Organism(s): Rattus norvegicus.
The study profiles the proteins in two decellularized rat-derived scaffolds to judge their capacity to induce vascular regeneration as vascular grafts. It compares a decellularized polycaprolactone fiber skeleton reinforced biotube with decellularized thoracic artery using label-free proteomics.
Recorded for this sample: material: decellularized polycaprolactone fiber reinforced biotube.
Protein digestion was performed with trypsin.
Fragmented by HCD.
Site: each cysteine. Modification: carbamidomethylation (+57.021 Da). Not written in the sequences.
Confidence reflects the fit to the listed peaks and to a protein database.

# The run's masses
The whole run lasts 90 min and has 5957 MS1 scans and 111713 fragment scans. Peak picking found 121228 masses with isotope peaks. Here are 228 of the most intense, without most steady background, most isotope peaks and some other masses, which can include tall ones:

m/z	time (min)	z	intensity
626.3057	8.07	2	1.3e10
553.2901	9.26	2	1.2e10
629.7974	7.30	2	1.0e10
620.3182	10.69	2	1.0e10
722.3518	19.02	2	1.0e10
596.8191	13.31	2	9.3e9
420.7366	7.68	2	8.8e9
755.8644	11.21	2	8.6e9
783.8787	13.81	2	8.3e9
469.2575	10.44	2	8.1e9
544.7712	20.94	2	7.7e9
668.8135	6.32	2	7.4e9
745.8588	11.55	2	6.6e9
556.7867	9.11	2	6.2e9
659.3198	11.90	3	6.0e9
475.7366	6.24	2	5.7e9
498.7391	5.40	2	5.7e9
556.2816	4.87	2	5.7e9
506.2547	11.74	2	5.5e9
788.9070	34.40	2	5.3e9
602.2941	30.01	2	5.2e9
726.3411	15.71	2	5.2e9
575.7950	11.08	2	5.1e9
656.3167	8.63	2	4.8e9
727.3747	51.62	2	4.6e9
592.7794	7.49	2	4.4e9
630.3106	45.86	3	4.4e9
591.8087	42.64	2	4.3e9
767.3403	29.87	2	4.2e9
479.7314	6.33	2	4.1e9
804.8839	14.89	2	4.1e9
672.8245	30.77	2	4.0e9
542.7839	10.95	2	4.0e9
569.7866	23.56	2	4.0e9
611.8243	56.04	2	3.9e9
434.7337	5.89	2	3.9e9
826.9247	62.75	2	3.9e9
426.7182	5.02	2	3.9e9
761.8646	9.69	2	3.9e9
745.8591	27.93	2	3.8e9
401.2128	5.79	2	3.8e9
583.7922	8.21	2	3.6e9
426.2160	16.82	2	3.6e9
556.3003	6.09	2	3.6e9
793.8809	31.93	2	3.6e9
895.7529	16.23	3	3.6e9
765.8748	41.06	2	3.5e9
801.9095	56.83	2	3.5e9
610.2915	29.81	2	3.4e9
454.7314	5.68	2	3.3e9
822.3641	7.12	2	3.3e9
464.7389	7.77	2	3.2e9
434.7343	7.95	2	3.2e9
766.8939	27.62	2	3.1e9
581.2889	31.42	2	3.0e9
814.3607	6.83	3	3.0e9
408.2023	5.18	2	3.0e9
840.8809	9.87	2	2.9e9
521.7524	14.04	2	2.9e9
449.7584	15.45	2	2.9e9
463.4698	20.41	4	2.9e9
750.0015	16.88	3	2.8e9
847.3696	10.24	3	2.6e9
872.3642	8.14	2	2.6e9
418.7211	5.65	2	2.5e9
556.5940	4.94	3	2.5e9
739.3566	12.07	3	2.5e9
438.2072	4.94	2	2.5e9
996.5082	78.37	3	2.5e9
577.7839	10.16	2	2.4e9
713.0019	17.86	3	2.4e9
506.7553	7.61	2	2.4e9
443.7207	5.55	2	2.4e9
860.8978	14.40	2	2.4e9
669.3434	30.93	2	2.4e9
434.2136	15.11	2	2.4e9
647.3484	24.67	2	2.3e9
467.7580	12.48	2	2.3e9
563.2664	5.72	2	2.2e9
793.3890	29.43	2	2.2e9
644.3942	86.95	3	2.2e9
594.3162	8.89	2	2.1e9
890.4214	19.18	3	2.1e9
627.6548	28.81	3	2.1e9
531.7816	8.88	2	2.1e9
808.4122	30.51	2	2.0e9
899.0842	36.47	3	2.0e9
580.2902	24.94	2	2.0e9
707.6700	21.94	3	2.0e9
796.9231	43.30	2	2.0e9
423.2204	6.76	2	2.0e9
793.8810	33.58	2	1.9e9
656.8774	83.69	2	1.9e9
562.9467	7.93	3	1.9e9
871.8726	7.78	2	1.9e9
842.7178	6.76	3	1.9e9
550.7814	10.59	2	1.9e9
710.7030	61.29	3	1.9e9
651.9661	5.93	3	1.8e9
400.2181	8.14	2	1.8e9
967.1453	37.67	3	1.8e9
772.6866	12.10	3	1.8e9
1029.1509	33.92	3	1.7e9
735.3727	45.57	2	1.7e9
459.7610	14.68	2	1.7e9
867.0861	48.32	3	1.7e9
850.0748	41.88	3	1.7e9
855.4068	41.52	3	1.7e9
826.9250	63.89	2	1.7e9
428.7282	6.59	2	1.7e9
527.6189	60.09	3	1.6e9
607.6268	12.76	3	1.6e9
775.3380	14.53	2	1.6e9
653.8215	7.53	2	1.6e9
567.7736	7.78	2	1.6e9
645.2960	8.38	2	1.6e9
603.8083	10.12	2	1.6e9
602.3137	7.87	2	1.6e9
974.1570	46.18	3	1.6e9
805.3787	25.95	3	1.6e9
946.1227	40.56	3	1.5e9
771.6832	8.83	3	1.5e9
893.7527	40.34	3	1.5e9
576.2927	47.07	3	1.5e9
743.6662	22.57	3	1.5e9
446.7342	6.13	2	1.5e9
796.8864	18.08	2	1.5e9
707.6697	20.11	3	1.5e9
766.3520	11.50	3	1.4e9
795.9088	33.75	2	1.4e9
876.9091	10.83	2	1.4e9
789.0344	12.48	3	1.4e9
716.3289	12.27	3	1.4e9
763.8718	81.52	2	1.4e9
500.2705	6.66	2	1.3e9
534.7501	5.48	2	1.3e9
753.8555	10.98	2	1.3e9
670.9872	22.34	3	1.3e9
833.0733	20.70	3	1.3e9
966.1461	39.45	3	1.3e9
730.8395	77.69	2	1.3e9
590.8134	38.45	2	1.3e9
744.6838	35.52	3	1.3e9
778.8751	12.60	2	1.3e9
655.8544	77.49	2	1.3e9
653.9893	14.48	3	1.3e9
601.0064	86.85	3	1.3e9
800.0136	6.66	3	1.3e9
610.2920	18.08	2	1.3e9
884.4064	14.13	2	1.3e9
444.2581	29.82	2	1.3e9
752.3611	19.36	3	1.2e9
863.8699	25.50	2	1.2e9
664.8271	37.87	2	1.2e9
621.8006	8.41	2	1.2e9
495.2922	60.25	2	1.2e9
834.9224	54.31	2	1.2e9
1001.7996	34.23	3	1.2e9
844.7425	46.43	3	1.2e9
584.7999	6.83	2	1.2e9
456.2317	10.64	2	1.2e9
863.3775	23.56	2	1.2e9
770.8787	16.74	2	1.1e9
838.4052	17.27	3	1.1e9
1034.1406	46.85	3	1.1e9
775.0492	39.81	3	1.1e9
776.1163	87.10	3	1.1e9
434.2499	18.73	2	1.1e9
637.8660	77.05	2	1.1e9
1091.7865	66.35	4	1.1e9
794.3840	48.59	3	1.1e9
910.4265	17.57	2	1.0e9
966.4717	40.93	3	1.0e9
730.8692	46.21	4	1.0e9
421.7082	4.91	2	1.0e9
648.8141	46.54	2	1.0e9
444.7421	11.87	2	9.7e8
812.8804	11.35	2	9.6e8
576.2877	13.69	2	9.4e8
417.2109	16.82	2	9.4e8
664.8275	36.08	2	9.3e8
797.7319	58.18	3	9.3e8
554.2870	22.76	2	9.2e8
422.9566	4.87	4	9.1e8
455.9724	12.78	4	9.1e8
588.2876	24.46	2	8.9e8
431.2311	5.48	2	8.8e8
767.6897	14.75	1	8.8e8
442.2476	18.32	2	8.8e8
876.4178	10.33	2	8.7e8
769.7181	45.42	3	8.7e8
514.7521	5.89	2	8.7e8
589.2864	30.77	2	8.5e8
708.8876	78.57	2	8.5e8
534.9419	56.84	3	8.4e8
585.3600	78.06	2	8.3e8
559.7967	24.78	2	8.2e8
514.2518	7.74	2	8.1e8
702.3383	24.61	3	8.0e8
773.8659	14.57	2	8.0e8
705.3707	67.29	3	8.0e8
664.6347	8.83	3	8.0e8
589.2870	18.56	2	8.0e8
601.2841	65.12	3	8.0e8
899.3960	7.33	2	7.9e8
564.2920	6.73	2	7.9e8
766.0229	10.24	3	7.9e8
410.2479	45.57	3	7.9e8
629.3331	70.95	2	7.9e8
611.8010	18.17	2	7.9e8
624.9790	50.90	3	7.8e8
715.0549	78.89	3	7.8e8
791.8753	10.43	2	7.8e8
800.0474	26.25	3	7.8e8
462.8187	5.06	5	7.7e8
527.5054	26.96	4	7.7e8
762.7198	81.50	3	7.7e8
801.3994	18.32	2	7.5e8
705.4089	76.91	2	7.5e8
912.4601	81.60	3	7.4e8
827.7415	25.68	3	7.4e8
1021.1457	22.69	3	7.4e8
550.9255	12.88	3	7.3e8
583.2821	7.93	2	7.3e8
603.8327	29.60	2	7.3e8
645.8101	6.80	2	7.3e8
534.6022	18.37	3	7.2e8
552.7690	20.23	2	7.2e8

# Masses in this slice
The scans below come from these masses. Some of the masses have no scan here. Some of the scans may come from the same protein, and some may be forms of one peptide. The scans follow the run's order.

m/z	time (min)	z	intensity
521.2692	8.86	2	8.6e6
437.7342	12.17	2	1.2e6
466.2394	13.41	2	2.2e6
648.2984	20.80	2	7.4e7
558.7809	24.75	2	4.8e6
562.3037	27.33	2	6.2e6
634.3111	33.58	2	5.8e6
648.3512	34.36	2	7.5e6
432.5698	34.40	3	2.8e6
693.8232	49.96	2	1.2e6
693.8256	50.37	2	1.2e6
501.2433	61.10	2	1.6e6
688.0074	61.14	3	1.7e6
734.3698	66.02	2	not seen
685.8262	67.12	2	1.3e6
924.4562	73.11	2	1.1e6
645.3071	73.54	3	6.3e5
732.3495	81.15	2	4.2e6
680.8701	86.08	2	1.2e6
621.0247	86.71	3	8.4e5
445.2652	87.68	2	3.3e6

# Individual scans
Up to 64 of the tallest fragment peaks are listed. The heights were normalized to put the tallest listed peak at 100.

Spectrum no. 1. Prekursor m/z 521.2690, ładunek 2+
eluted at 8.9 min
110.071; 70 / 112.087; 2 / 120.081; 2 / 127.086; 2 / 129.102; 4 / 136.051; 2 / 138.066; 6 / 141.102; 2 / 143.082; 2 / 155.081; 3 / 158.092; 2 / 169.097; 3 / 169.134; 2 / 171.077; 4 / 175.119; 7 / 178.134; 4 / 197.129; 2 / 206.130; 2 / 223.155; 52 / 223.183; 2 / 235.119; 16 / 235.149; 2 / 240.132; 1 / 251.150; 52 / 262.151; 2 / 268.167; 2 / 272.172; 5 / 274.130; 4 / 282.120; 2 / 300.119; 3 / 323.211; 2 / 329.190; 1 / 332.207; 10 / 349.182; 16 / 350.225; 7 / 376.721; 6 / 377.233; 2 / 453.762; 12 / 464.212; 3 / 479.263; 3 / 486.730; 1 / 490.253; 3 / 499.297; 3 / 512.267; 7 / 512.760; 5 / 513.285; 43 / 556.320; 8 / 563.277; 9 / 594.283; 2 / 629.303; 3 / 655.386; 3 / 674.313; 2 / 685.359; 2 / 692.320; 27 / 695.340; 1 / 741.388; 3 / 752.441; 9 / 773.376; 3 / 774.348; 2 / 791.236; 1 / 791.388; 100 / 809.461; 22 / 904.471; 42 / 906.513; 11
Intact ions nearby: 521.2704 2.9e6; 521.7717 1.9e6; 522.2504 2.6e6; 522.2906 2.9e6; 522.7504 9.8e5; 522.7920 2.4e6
Best hit: HLVEVDSSR, 99%
Source protein: Lamin B2 (Lmnb2, A0A8I5ZMS1)
Annotated peaks:
| m/z | ion |
|---|---|
| 110.071 | immonium H |
| 112.087 | immonium R-NH3 |
| 158.092 | y1-NH3 |
| 175.119 | y1 |
| 223.155 | a2 |
| 240.132 | b4^2+ |
| 251.150 | b2 |
| 262.151 | y2 |
| 332.207 | b3-H2O |
| 349.182 | y3 |
| 464.212 | y4 |
| 479.263 | b4 |
| 512.267 | precursor-H2O^2+ |
| 512.760 | precursor-NH3^2+ |
| 563.277 | y5 |
| 674.313 | y6-H2O |
| 692.320 | y6 |
| 773.376 | y7-H2O |
| 791.388 | y7 |
| 904.471 | y8 |

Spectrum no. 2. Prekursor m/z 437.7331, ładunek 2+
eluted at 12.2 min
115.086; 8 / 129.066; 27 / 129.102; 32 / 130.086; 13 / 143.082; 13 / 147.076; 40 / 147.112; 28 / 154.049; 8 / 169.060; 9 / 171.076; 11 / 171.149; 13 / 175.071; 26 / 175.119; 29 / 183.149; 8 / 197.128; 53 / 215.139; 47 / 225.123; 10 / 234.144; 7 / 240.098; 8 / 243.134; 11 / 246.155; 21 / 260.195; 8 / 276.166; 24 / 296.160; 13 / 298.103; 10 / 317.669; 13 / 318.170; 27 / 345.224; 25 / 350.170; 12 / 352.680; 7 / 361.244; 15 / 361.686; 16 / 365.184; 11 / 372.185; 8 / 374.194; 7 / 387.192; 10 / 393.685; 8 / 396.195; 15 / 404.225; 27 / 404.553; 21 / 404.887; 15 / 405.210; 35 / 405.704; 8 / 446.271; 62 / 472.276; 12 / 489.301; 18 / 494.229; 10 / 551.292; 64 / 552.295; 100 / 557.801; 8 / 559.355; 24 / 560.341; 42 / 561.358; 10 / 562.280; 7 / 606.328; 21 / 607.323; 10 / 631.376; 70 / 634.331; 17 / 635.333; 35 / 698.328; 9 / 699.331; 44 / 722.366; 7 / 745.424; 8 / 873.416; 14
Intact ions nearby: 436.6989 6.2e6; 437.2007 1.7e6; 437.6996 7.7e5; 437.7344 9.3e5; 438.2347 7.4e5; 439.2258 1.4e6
Best hit: EGELTVAR, 90%
Source protein: Lamin B2 (Lmnb2, A0A8I5ZMS1)
Annotated peaks:
| m/z | ion |
|---|---|
| 169.060 | b2-H2O |
| 175.119 | y1 |
| 246.155 | y2 |
| 298.103 | b3-H2O |
| 345.224 | y3 |
| 446.271 | y4 |
| 559.355 | y5 |
| 745.424 | y7 |

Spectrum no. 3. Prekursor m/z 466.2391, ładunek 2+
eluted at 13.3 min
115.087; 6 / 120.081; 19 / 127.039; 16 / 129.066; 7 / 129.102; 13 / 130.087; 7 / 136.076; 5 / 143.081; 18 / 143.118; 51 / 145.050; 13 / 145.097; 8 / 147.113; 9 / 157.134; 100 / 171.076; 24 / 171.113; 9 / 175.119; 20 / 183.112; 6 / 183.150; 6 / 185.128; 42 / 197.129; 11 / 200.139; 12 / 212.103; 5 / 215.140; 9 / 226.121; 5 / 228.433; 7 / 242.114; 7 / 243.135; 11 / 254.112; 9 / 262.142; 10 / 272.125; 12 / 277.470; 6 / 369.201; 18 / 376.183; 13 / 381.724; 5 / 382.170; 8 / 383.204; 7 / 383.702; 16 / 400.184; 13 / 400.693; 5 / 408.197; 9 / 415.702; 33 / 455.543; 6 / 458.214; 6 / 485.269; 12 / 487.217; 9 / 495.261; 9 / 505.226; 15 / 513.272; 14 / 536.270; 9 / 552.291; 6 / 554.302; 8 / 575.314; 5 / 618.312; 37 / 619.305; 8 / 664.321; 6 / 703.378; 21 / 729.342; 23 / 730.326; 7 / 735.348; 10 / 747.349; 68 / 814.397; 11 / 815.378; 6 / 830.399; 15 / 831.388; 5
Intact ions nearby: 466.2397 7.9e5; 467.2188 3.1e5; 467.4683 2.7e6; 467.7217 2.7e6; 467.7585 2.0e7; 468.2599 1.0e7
Best hit: ALELENDK, 99%
Source protein: Lamin B2 (Lmnb2, A0A8I5ZMS1)
Annotated peaks:
| m/z | ion |
|---|---|
| 129.102 | y1-H2O |
| 130.087 | y1-NH3 |
| 147.113 | y1 |
| 157.134 | a2 |
| 185.128 | b2 |
| 262.142 | y2 |
| 376.183 | y3 |
| 487.217 | y4-H2O |
| 505.226 | y4 |
| 618.312 | y5 |
| 729.342 | y6-H2O |
| 730.326 | y6-NH3 |
| 747.349 | y6 |

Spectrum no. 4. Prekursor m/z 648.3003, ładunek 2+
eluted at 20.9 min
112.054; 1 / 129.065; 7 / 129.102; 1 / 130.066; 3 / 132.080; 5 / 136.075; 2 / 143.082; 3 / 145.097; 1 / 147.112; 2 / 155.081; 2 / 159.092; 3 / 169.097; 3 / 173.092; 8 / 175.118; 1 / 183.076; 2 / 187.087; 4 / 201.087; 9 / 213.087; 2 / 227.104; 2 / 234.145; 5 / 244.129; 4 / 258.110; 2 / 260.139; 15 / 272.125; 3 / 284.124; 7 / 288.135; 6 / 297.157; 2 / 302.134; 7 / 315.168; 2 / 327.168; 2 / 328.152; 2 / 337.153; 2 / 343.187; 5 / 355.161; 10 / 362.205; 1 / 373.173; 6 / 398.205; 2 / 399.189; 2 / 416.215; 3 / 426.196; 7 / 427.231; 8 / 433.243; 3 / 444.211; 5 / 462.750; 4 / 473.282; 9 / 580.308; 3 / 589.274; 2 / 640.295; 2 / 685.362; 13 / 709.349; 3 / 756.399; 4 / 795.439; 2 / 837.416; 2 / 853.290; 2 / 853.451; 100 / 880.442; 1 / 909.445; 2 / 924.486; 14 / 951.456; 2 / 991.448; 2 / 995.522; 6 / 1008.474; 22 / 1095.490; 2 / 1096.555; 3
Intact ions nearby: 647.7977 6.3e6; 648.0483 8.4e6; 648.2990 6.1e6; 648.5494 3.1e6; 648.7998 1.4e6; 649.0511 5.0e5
Best hit: TWGNQEFAQSK, 90%
Source protein: Cytochrome b-c1 complex subunit 8 (Uqcrq, Q7TQ16)
Annotated peaks:
| m/z | ion |
|---|---|
| 129.102 | y1-H2O |
| 147.112 | y1 |
| 159.092 | immonium W |
| 234.145 | y2 |
| 260.139 | a2 |
| 288.135 | b2 |
| 362.205 | y3 |
| 416.215 | y4-NH3 |
| 433.243 | y4 |
| 580.308 | y5 |
| 589.274 | y10-NH3^2+ |
| 709.349 | y6 |
| 837.416 | y7 |
| 951.456 | y8 |
| 991.448 | y9-NH3 |
| 1008.474 | y9 |

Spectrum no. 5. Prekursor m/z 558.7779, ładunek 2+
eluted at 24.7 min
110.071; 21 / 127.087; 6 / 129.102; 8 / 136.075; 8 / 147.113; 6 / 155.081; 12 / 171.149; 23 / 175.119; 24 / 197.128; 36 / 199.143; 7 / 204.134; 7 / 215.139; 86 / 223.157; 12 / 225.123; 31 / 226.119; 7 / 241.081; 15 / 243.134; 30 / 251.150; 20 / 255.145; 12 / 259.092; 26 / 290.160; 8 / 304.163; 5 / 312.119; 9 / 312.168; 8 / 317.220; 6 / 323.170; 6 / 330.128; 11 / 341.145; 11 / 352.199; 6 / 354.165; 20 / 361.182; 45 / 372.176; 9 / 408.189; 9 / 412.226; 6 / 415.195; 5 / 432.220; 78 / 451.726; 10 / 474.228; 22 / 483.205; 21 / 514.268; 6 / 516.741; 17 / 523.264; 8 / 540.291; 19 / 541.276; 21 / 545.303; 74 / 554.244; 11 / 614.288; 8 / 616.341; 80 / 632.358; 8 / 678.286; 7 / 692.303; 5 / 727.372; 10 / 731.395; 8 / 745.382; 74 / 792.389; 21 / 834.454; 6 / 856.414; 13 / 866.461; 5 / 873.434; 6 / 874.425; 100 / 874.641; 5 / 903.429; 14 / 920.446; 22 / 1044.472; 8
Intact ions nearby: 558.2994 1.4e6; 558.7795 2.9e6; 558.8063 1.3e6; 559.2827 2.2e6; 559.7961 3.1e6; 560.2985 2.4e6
Best hit: ELEEALAGER, 99%
Source protein: Lamin B2 (Lmnb2, A0A8I5ZMS1)
Annotated peaks:
| m/z | ion |
|---|---|
| 175.119 | y1 |
| 215.139 | a2 |
| 225.123 | b2-H2O |
| 241.081 | EE-H2O internal |
| 243.134 | b2 |
| 259.092 | EE internal |
| 304.163 | y2 |
| 312.119 | EEA-H2O internal |
| 330.128 | EEA internal |
| 354.165 | b3-H2O |
| 361.182 | y3 |
| 372.176 | b3 |
| 415.195 | y4-NH3 |
| 432.220 | y4 |
| 483.205 | b4-H2O |
| 545.303 | y5 |
| 554.244 | b5-H2O |
| 616.341 | y6 |
| 727.372 | y7-H2O |
| 745.382 | y7 |
| 856.414 | y8-H2O |
| 874.425 | y8 |

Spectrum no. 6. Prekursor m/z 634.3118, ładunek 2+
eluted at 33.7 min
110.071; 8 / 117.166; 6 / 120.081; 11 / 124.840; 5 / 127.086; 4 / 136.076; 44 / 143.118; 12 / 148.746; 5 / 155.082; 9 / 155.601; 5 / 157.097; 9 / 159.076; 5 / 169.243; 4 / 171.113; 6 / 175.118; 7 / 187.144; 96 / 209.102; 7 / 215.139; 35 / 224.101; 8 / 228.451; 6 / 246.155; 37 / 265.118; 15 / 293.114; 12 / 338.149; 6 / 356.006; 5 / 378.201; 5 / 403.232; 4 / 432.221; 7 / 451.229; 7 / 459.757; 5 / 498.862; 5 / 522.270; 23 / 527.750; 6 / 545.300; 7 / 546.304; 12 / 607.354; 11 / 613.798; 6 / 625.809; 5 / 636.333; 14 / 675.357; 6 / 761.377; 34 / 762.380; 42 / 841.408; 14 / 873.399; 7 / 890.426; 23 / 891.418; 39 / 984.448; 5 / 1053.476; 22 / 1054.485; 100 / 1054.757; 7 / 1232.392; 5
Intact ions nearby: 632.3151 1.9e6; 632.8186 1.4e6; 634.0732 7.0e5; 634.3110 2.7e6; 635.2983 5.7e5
Best hit: TLYESELADAR, 99%
Source protein: Lamin B2 (Lmnb2, A0A8I5ZMS1)
Annotated peaks:
| m/z | ion |
|---|---|
| 136.076 | immonium Y |
| 175.118 | y1 |
| 187.144 | a2 |
| 215.139 | b2 |
| 246.155 | y2 |
| 265.118 | YE-CO internal |
| 293.114 | YE internal |
| 378.201 | b3 |
| 432.221 | y4 |
| 545.300 | y5 |
| 625.809 | precursor-NH3^2+ |
| 761.377 | y7 |
| 873.399 | y8-NH3 |
| 890.426 | y8 |
| 1053.476 | y9 |

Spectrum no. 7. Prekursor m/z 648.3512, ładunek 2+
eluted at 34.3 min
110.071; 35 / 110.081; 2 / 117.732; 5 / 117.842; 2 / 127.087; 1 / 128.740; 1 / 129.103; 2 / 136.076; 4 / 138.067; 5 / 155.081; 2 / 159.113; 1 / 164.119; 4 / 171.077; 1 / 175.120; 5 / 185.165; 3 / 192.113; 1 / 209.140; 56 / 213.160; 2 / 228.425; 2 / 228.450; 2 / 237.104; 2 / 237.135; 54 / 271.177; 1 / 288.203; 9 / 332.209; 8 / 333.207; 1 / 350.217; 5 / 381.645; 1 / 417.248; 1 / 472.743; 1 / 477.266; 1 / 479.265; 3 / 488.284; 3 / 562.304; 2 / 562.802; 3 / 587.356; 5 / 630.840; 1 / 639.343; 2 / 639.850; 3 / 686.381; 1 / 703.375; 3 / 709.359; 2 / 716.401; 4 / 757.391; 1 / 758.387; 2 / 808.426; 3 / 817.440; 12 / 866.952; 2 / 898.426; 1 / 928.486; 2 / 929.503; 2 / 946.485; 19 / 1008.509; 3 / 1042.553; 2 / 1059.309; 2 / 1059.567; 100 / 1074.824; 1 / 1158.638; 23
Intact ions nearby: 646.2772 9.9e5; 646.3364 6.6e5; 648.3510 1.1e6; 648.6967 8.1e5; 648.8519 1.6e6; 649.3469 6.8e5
Best hit: HVLETEVAELR, 99%
Source protein: Lamin B2 (Lmnb2, A0A8I5ZMS1)
Annotated peaks:
| m/z | ion |
|---|---|
| 110.071 | immonium H |
| 175.120 | y1 |
| 185.165 | VL-CO internal |
| 209.140 | a2 |
| 213.160 | VL internal |
| 237.135 | b2 |
| 271.177 | y2-NH3 |
| 288.203 | y2 |
| 332.209 | b3-H2O |
| 350.217 | b3 |
| 417.248 | y3 |
| 479.265 | b4 |
| 488.284 | y4 |
| 562.304 | b5-H2O |
| 587.356 | y5 |
| 639.343 | precursor-H2O^2+ |
| 639.850 | precursor-NH3^2+ |
| 709.359 | b6 |
| 716.401 | y6 |
| 808.426 | b7 |
| 817.440 | y7 |
| 928.486 | y8-H2O |
| 946.485 | y8 |
| 1008.509 | b9 |
| 1042.553 | y9-NH3 |
| 1059.567 | y9 |
| 1158.638 | y10 |

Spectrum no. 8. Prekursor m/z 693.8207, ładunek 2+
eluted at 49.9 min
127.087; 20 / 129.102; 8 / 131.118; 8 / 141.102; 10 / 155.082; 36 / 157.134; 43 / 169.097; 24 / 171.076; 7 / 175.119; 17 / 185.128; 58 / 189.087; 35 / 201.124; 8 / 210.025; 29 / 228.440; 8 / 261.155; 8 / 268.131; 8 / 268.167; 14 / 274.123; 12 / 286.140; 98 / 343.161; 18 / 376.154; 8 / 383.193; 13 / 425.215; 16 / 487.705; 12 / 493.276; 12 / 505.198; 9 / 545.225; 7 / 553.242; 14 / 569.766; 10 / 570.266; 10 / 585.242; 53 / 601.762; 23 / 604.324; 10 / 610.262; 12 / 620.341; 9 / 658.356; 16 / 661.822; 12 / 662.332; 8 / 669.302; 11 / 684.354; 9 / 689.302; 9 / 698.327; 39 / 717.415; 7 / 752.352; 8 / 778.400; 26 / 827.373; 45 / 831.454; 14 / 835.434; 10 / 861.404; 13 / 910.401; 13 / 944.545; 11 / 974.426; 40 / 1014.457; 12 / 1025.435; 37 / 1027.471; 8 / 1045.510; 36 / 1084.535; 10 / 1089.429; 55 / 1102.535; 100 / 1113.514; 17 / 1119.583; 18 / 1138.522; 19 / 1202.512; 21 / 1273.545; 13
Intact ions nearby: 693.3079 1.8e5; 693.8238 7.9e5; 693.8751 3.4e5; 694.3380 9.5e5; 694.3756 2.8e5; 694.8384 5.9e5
Best hit: LALDM(+15.99)EICSYR, 99%
Source protein: Lamin B2 (Lmnb2, A0A8I5ZMS1)
Annotated peaks:
| m/z | ion |
|---|---|
| 157.134 | a2 |
| 175.119 | y1 |
| 185.128 | b2 |
| 376.154 | LDM(+15.99) internal |
| 425.215 | y3 |
| 487.705 | y7^2+ |
| 505.198 | LDM(+15.99)E internal |
| 545.225 | y8^2+ |
| 569.766 | y9-CH4SO^2+ |
| 570.266 | y9-CH4SO^2+ iso1 |
| 585.242 | y4 |
| 601.762 | y9^2+ |
| 661.822 | precursor-CH4SO^2+ |
| 698.327 | y5 |
| 827.373 | y6 |
| 910.401 | y7-CH4SO |
| 1025.435 | y8-CH4SO |
| 1089.429 | y8 |
| 1138.522 | y9-CH4SO |
| 1202.512 | y9 |
| 1273.545 | y10 |

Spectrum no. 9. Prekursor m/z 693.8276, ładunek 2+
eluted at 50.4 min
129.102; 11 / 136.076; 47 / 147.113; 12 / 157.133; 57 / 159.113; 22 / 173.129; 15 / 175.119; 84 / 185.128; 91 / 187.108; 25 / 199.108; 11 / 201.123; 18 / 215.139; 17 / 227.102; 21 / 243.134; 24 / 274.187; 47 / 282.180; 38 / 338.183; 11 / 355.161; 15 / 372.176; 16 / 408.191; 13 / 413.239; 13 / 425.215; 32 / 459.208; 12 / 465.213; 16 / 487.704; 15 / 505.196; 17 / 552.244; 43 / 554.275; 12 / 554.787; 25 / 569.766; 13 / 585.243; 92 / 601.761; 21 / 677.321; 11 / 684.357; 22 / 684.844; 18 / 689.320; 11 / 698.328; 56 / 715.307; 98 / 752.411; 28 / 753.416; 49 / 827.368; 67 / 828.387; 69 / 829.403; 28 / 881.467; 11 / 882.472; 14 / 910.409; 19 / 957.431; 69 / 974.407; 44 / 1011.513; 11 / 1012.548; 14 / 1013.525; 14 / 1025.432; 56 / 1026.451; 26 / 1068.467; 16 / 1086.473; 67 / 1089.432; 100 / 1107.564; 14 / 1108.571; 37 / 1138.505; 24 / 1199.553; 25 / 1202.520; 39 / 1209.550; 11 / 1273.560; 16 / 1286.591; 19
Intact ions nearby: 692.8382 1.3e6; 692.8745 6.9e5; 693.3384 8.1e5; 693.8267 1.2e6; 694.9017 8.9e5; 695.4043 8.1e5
Same precursor as scan 8 and at about the same time. The peaks in common include that scan's y4, y5, y6, y7^2+, y8, y9, y9^2+ and y10.
Best hit: LALDM(+15.99)EICSYR, 90%
Source protein: Lamin B2 (Lmnb2, A0A8I5ZMS1)
Annotated peaks:
| m/z | ion |
|---|---|
| 136.076 | immonium Y |
| 157.133 | a2 |
| 175.119 | y1 |
| 185.128 | b2 |
| 215.139 | EI-CO internal |
| 243.134 | EI internal |
| 338.183 | y2 |
| 408.191 | y3-NH3 |
| 413.239 | b4 |
| 425.215 | y3 |
| 487.704 | y7^2+ |
| 505.196 | LDM(+15.99)E internal |
| 569.766 | y9-CH4SO^2+ |
| 585.243 | y4 |
| 601.761 | y9^2+ |
| 689.320 | b6 |
| 698.328 | y5 |
| 827.368 | y6 |
| 910.409 | y7-CH4SO |
| 974.407 | y7 |
| 1025.432 | y8-CH4SO |
| 1089.432 | y8 |
| 1202.520 | y9 |
| 1209.550 | y10-CH4SO |
| 1273.560 | y10 |

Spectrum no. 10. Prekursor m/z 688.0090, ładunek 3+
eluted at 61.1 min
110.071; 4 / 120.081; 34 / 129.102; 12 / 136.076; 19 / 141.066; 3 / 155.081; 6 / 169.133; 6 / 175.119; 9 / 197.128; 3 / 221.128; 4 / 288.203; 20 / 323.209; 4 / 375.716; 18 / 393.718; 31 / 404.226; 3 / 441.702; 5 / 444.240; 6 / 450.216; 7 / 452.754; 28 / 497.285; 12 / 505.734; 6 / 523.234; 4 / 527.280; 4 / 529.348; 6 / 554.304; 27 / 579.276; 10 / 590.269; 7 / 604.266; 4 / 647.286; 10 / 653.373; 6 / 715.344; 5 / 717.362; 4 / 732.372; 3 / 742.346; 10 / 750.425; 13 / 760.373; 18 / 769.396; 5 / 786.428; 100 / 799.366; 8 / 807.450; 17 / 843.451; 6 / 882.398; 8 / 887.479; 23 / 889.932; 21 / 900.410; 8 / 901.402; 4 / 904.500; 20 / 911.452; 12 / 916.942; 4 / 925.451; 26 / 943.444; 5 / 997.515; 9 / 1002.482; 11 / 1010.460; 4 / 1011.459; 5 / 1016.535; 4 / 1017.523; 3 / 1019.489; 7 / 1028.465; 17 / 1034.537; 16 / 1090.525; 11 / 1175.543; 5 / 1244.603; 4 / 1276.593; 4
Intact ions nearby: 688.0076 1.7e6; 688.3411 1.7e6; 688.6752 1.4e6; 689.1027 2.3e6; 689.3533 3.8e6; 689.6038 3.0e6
Best hit: KYESAYGTQFTPCQLLR, 99%
Source protein: Trifunctional enzyme subunit alpha, mitochondrial (Hadha, Q64428)
Annotated peaks:
| m/z | ion |
|---|---|
| 120.081 | immonium F |
| 136.076 | immonium Y |
| 175.119 | y1 |
| 288.203 | y2 |
| 393.718 | y6^2+ |
| 441.702 | b8-H2O^2+ |
| 444.240 | y7^2+ |
| 505.734 | b9-H2O^2+ |
| 529.348 | y4 |
| 579.276 | b5 |
| 742.346 | b6 |
| 769.396 | y6-NH3 |
| 786.428 | y6 |
| 799.366 | b7 |
| 882.398 | b8-H2O |
| 887.479 | y7 |
| 900.410 | b8 |
| 1010.460 | b9-H2O |
| 1011.459 | b9-NH3 |
| 1016.535 | y8-H2O |
| 1017.523 | y8-NH3 |
| 1028.465 | b9 |
| 1034.537 | y8 |
| 1175.543 | b10 |
| 1276.593 | b11 |

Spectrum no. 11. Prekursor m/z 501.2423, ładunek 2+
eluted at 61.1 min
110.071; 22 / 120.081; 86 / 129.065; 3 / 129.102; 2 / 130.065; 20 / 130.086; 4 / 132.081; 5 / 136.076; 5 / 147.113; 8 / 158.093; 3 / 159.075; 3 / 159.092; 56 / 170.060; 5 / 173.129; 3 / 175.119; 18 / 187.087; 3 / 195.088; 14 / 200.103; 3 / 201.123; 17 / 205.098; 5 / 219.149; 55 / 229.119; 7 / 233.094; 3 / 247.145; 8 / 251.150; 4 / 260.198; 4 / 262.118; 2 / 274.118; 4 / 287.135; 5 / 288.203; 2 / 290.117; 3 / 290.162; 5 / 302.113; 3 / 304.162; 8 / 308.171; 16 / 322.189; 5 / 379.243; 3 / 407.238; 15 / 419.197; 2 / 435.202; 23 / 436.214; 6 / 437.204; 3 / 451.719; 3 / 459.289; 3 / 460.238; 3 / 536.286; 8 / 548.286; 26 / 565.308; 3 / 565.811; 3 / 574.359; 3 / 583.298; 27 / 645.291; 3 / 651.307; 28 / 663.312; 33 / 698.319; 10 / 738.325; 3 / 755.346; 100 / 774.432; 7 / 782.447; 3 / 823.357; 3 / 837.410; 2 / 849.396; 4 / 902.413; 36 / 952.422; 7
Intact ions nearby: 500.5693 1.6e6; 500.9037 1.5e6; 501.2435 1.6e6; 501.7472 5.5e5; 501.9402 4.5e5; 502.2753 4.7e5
Best hit: VFGDFNFR, 90%
Source protein: Inositol polyphosphate-5-phosphatase A (Inpp5a, D3ZZX1)
Annotated peaks:
| m/z | ion |
|---|---|
| 120.081 | immonium F |
| 158.093 | y1-NH3 |
| 175.119 | y1 |
| 205.098 | FG internal |
| 219.149 | a2 |
| 247.145 | b2 |
| 262.118 | FN internal |
| 304.162 | b3 |
| 322.189 | y2 |
| 419.197 | b4 |
| 451.719 | y7^2+ |
| 583.298 | y4 |
| 698.319 | y5 |
| 738.325 | y6-NH3 |
| 755.346 | y6 |
| 902.413 | y7 |

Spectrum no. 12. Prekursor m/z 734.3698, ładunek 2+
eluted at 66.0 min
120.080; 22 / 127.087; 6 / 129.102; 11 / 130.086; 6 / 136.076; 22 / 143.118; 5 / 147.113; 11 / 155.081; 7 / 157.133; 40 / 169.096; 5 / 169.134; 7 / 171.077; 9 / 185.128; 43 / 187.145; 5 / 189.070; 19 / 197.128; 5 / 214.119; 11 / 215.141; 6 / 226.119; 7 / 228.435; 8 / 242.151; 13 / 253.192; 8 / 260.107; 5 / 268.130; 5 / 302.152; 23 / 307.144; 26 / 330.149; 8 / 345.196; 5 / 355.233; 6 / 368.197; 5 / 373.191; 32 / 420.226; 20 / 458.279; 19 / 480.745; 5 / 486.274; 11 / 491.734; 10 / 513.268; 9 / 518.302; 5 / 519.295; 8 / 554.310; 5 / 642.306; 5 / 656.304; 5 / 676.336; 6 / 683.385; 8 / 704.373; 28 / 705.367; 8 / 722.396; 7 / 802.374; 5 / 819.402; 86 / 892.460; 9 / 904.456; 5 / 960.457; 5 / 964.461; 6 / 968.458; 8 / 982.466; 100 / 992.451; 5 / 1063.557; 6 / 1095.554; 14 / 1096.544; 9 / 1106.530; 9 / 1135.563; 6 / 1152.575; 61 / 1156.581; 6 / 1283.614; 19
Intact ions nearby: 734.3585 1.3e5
Best hit: ALMGLYN(+0.98)GQVLCK, 98%
Source protein: Trifunctional enzyme subunit alpha, mitochondrial (Hadha, Q64428)
Annotated peaks:
| m/z | ion |
|---|---|
| 129.102 | y1-H2O |
| 130.086 | y1-NH3 |
| 136.076 | immonium Y |
| 147.113 | y1 |
| 157.133 | a2 |
| 185.128 | b2 |
| 189.070 | MG internal |
| 302.152 | LMG internal |
| 307.144 | y2 |
| 345.196 | a4 |
| 373.191 | b4 |
| 420.226 | y3 |
| 458.279 | a5 |
| 486.274 | b5 |
| 491.734 | y8^2+ |
| 519.295 | y4 |
| 642.306 | y11^2+ |
| 704.373 | y6 |
| 802.374 | y7-NH3 |
| 819.402 | y7 |
| 982.466 | y8 |
| 1095.554 | y9 |
| 1152.575 | y10 |
| 1283.614 | y11 |

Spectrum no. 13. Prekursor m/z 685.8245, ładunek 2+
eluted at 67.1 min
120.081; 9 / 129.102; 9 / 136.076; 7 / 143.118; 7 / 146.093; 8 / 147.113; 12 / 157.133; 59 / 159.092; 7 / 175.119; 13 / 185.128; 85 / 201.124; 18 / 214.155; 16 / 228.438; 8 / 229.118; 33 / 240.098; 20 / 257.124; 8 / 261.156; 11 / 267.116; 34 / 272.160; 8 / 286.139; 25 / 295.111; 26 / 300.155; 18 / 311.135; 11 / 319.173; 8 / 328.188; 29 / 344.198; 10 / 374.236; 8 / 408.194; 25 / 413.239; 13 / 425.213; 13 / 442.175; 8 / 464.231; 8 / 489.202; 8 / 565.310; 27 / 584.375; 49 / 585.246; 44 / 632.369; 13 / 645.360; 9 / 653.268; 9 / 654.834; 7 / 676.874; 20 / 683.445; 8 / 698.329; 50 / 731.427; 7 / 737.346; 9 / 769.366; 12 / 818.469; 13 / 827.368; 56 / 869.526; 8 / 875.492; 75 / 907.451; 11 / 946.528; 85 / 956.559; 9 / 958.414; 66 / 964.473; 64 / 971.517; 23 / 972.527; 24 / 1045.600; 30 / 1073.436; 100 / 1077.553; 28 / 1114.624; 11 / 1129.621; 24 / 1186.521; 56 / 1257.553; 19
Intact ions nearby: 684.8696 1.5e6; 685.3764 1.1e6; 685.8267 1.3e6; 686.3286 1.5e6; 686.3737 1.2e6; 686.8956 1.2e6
Relative to scan 8, this peptide measures about 15.99 Da lighter. The peaks in common include that scan's b2, y1, y3, y4, y5 and y6. Shifted by that mass: that scan's y8 to 1073.436, y9 to 1186.521, y10 to 1257.553.
Best hit: LALDMEICSYR, 99%
Source protein: Lamin B2 (Lmnb2, A0A8I5ZMS1)
Annotated peaks:
| m/z | ion |
|---|---|
| 136.076 | immonium Y |
| 157.133 | a2 |
| 175.119 | y1 |
| 185.128 | b2 |
| 300.155 | ALD internal |
| 408.194 | y3-NH3 |
| 413.239 | b4 |
| 425.213 | y3 |
| 489.202 | LDME internal |
| 585.246 | y4 |
| 698.329 | y5 |
| 827.368 | y6 |
| 958.414 | y7 |
| 1073.436 | y8 |
| 1186.521 | y9 |
| 1257.553 | y10 |

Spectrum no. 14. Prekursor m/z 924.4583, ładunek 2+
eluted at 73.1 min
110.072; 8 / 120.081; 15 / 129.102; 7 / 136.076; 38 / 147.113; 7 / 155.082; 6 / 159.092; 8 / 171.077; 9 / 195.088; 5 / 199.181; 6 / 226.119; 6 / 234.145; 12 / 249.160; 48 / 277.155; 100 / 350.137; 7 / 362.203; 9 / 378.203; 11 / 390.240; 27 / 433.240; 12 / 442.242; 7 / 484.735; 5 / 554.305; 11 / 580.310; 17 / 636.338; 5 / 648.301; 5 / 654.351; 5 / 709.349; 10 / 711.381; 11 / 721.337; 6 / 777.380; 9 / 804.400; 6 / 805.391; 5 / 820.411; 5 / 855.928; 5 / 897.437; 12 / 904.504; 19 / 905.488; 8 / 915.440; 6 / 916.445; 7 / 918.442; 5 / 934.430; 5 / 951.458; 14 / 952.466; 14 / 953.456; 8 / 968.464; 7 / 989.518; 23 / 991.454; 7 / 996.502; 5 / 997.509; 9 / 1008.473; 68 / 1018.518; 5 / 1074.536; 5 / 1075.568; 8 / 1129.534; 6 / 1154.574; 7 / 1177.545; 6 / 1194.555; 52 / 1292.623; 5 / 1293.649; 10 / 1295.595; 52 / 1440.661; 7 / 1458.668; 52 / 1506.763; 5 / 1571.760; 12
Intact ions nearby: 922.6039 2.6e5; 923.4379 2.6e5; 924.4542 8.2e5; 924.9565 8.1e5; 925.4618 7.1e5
Relative to scan 4, the neutral mass is about 552.32 Da heavier. Shared peaks include scan 4's y1, y2, y3, y4, y5, y6, y8 and y9.
Best hit: YLIYTWGNQEFAQSK, 90%
Source protein: Cytochrome b-c1 complex subunit 8 (Uqcrq, Q7TQ16)
Annotated peaks:
| m/z | ion |
|---|---|
| 120.081 | immonium F |
| 129.102 | y1-H2O |
| 136.076 | immonium Y |
| 147.113 | y1 |
| 159.092 | immonium W |
| 234.145 | y2 |
| 249.160 | a2 |
| 277.155 | b2 |
| 362.203 | y3 |
| 378.203 | IYT internal |
| 390.240 | b3 |
| 433.240 | y4 |
| 580.310 | y5 |
| 636.338 | b5-H2O |
| 648.301 | y11^2+ |
| 654.351 | b5 |
| 709.349 | y6 |
| 777.380 | y13-H2O^2+ |
| 915.440 | precursor-H2O^2+ |
| 934.430 | y8-NH3 |
| 951.458 | y8 |
| 952.466 | y8 iso1 |
| 991.454 | y9-NH3 |
| 1008.473 | y9 |
| 1194.555 | y10 |
| 1295.595 | y11 |
| 1440.661 | y12-H2O |
| 1458.668 | y12 |
| 1571.760 | y13 |

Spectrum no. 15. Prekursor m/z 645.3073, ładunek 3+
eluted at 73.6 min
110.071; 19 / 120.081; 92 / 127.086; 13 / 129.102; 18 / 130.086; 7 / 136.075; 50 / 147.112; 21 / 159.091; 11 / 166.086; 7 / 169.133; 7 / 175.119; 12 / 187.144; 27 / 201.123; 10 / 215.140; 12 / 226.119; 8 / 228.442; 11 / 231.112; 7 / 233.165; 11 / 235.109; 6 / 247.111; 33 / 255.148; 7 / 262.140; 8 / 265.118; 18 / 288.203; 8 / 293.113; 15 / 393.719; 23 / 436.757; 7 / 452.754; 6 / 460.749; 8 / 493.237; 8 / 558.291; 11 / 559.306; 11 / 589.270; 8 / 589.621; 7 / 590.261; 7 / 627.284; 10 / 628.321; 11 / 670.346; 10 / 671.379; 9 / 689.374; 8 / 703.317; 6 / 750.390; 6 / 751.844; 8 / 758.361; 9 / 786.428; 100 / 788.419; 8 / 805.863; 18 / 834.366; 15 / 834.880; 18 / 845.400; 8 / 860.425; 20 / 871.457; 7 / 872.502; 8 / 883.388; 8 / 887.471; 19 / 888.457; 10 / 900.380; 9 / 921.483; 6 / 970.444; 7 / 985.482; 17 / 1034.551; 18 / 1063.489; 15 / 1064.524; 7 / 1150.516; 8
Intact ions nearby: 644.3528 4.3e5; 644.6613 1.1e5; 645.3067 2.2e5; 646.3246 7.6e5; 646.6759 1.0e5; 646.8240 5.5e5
Relative to scan 10, this peptide measures about 128.11 Da lighter. The peaks in common include that scan's y1, y2, y6, y6^2+, y7 and y8. Shifted by that mass: that scan's b9 to 900.380 (b8 here).
Best hit: YESAYGTQFTPCQLLR, 90%
Source protein: Trifunctional enzyme subunit alpha, mitochondrial (Hadha, Q64428)
Annotated peaks:
| m/z | ion |
|---|---|
| 120.081 | immonium F |
| 136.075 | immonium Y |
| 175.119 | y1 |
| 265.118 | a2 |
| 288.203 | y2 |
| 293.113 | b2 |
| 393.719 | y6^2+ |
| 689.374 | y5 |
| 786.428 | y6 |
| 887.471 | y7 |
| 900.380 | b8 |
| 1034.551 | y8 |

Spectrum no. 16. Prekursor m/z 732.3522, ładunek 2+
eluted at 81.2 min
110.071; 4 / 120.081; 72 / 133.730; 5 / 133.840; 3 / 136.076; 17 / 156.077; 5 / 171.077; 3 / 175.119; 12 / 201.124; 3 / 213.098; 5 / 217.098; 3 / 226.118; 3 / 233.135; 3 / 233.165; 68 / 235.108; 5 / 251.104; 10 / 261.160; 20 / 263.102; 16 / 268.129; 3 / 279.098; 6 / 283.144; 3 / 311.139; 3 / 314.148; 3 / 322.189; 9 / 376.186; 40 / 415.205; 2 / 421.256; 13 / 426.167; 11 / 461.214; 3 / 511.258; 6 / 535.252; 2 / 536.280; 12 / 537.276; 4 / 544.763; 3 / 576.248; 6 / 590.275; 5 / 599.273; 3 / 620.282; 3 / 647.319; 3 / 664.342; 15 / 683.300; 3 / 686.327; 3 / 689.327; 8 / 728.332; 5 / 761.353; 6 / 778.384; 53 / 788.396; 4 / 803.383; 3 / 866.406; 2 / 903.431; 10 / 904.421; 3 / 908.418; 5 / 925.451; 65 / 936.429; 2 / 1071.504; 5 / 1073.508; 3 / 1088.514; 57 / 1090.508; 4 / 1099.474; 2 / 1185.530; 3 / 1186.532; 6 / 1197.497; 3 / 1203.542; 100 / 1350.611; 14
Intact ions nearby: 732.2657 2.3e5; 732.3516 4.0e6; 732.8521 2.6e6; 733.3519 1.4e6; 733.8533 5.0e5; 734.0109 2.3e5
Best hit: LFDYFNQDVFR, 99%
Source protein: Inositol polyphosphate-5-phosphatase A (Inpp5a, D3ZZX1)
Annotated peaks:
| m/z | ion |
|---|---|
| 120.081 | immonium F |
| 136.076 | immonium Y |
| 175.119 | y1 |
| 233.165 | a2 |
| 235.108 | FD-CO internal |
| 251.104 | DY-CO internal |
| 261.160 | b2 |
| 263.102 | FD internal |
| 279.098 | DY internal |
| 283.144 | YF-CO internal |
| 311.139 | YF internal |
| 322.189 | y2 |
| 376.186 | b3 |
| 421.256 | y3 |
| 426.167 | FDY internal |
| 536.280 | y4 |
| 544.763 | y8^2+ |
| 647.319 | y5-NH3 |
| 664.342 | y5 |
| 761.353 | y6-NH3 |
| 778.384 | y6 |
| 908.418 | y7-NH3 |
| 925.451 | y7 |
| 1088.514 | y8 |
| 1185.530 | y9-H2O |
| 1203.542 | y9 |
| 1350.611 | y10 |

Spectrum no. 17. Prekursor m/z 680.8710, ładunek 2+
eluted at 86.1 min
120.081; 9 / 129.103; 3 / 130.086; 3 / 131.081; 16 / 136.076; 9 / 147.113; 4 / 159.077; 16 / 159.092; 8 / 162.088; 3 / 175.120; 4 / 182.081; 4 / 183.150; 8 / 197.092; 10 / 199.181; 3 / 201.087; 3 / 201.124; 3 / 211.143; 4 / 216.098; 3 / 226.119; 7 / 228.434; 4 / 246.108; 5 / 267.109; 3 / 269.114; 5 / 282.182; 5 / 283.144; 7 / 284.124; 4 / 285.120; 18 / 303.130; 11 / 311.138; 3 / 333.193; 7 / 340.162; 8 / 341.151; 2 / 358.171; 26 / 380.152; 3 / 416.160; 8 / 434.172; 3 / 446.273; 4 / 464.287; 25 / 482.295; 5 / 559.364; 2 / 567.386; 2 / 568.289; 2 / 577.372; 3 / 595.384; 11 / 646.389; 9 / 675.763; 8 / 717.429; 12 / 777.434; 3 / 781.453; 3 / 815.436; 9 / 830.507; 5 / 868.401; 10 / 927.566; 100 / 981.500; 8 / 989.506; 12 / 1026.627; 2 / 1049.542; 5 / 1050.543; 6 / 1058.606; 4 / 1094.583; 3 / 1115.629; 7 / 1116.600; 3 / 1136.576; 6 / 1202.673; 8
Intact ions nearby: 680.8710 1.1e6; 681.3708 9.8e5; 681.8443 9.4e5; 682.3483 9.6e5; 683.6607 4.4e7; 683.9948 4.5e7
Best hit: SASGMPLASLLWK, 99%
Source protein: Vacuolar protein sorting-associated protein 16 homolog (Vps16, A6HQ90)
Annotated peaks:
| m/z | ion |
|---|---|
| 129.103 | y1-H2O |
| 130.086 | y1-NH3 |
| 131.081 | a2 |
| 147.113 | y1 |
| 159.077 | b2 |
| 159.092 | immonium W |
| 183.150 | PL-CO internal |
| 201.124 | SL internal |
| 211.143 | PL internal |
| 216.098 | ASG internal |
| 246.108 | b3 |
| 282.182 | PLA internal |
| 285.120 | b4-H2O |
| 303.130 | b4 |
| 333.193 | y2 |
| 416.160 | b5-H2O |
| 434.172 | b5 |
| 446.273 | y3 |
| 464.287 | y8^2+ |
| 482.295 | PLASL internal |
| 559.364 | y4 |
| 595.384 | PLASLL internal |
| 646.389 | y5 |
| 717.429 | y6 |
| 830.507 | y7 |
| 927.566 | y8 |
| 1058.606 | y9 |
| 1115.629 | y10 |
| 1202.673 | y11 |

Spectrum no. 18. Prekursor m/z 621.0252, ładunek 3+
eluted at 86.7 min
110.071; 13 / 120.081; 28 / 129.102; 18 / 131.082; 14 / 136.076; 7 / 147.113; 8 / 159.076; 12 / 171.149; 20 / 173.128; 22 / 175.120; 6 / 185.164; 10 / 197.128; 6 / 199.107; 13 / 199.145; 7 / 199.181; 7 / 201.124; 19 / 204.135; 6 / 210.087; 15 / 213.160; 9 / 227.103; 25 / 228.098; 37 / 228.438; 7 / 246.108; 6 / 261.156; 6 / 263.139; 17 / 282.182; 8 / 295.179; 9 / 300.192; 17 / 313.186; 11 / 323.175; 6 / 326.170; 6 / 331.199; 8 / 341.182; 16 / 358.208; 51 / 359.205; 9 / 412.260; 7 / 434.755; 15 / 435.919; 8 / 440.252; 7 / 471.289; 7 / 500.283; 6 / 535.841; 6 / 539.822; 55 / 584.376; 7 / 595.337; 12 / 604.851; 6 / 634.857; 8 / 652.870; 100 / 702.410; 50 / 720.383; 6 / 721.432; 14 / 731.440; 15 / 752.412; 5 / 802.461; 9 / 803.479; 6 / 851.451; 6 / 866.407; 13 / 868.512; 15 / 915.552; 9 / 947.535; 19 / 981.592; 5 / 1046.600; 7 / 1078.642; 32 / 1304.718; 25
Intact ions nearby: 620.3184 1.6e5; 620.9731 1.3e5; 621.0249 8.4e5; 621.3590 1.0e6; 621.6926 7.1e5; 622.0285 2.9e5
Best hit: GTSIVVPEPLHFLLPGGK, 99%
Source protein: Ufm1-specific protease 2 (Ufsp2, Q5XIB4)
Annotated peaks:
| m/z | ion |
|---|---|
| 110.071 | immonium H |
| 120.081 | immonium F |
| 129.102 | y1-H2O |
| 131.082 | y3^2+ |
| 147.113 | y1 |
| 159.076 | b2 |
| 171.149 | VV-CO internal |
| 173.128 | SI-CO internal |
| 185.164 | IV-CO internal |
| 197.128 | VP internal |
| 199.107 | PE-CO internal |
| 199.145 | VV internal |
| 201.124 | SI internal |
| 204.135 | y2 |
| 213.160 | IV internal |
| 227.103 | PE internal |
| 228.098 | b3-H2O |
| 246.108 | b3 |
| 261.156 | y3 |
| 282.182 | SIV-H2O internal |
| 300.192 | SIV internal |
| 326.170 | VPE internal |
| 341.182 | b4-H2O |
| 358.208 | y4 |
| 434.755 | y8^2+ |
| 440.252 | b5-H2O |
| 471.289 | y5 |
| 539.822 | y10^2+ |
| 584.376 | y6 |
| 595.337 | y11-H2O^2+ |
| 652.870 | y12^2+ |
| 702.410 | y13^2+ |
| 731.440 | y7 |
| 868.512 | y8 |
| 981.592 | y9 |
| 1078.642 | y10 |
| 1304.718 | y12 |

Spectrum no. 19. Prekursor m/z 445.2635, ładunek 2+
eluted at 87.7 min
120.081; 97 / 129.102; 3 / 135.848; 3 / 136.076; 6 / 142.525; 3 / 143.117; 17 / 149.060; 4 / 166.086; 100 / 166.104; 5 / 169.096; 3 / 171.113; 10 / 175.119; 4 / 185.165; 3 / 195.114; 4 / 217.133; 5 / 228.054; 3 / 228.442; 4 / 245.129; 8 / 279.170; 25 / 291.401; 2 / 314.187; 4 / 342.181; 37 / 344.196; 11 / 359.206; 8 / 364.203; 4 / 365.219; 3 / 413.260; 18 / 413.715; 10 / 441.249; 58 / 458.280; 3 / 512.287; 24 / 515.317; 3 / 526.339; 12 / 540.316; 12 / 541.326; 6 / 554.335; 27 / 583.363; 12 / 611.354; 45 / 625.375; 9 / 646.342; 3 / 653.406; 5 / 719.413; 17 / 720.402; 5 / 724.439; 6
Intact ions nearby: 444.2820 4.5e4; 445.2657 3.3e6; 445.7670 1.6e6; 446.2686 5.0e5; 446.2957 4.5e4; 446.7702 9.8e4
Best hit: VAPPFVLF, 98%
Source protein: Cytochrome b-c1 complex subunit 8 (Uqcrq, Q7TQ16)
Annotated peaks:
| m/z | ion |
|---|---|
| 120.081 | immonium F |
| 143.117 | a2 |
| 166.086 | y1 |
| 169.096 | AP internal |
| 171.113 | b2 |
| 195.114 | PP internal |
| 217.133 | PF-CO internal |
| 245.129 | PF internal |
| 279.170 | y2 |
| 342.181 | PPF internal |
| 344.196 | PFV internal |
| 365.219 | b4 |
| 441.249 | PPFV internal |
| 512.287 | b5 |
| 554.335 | PPFVL internal |
| 583.363 | a6 |
| 611.354 | b6 |
| 719.413 | y6 |
| 724.439 | b7 |

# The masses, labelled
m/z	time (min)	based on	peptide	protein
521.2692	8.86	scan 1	HLVEVDSSR	Lmnb2
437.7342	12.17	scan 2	EGELTVAR	Lmnb2
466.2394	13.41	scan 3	ALELENDK	Lmnb2
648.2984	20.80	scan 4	TWGNQEFAQSK	Uqcrq
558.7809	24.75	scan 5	ELEEALAGER	Lmnb2
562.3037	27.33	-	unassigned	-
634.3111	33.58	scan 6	TLYESELADAR	Lmnb2
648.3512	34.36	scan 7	HVLETEVAELR	Lmnb2
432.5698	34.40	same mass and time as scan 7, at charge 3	HVLETEVAELR	Lmnb2
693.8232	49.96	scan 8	LALDM(+15.99)EICSYR	Lmnb2
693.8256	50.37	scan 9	LALDM(+15.99)EICSYR	Lmnb2
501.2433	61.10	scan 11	VFGDFNFR	Inpp5a
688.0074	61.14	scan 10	KYESAYGTQFTPCQLLR	Hadha
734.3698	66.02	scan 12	ALMGLYN(+0.98)GQVLCK	Hadha
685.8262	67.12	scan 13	LALDMEICSYR	Lmnb2
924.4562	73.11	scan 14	YLIYTWGNQEFAQSK	Uqcrq
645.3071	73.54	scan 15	YESAYGTQFTPCQLLR	Hadha
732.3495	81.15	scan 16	LFDYFNQDVFR	Inpp5a
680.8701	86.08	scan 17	SASGMPLASLLWK	Vps16
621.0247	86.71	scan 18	GTSIVVPEPLHFLLPGGK	Ufsp2
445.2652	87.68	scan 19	VAPPFVLF	Uqcrq

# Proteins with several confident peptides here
- Scans 1, 2, 3, 5, 6, 7, 8, 9 and 13: 7 peptides of Lamin B2 (Lmnb2, A0A8I5ZMS1). These scans cover residues 62-69, 90-100, 135-142, 167-177, 236-244, 333-342 and 378-388 of its 585 residues.
- Scans 4, 14 and 19: 3 peptides of Cytochrome b-c1 complex subunit 8 (Uqcrq, Q7TQ16). These scans cover residues 49-71 of its 82 residues.
- Scans 10, 12 and 15: 3 peptides of Trifunctional enzyme subunit alpha, mitochondrial (Hadha, Q64428). These scans cover residues 338-350 and 735-751 of its 763 residues.
- Scans 11 and 16: 2 peptides of Inositol polyphosphate-5-phosphatase A (Inpp5a, D3ZZX1). These scans cover residues 229-236 and 285-295 of its 412 residues.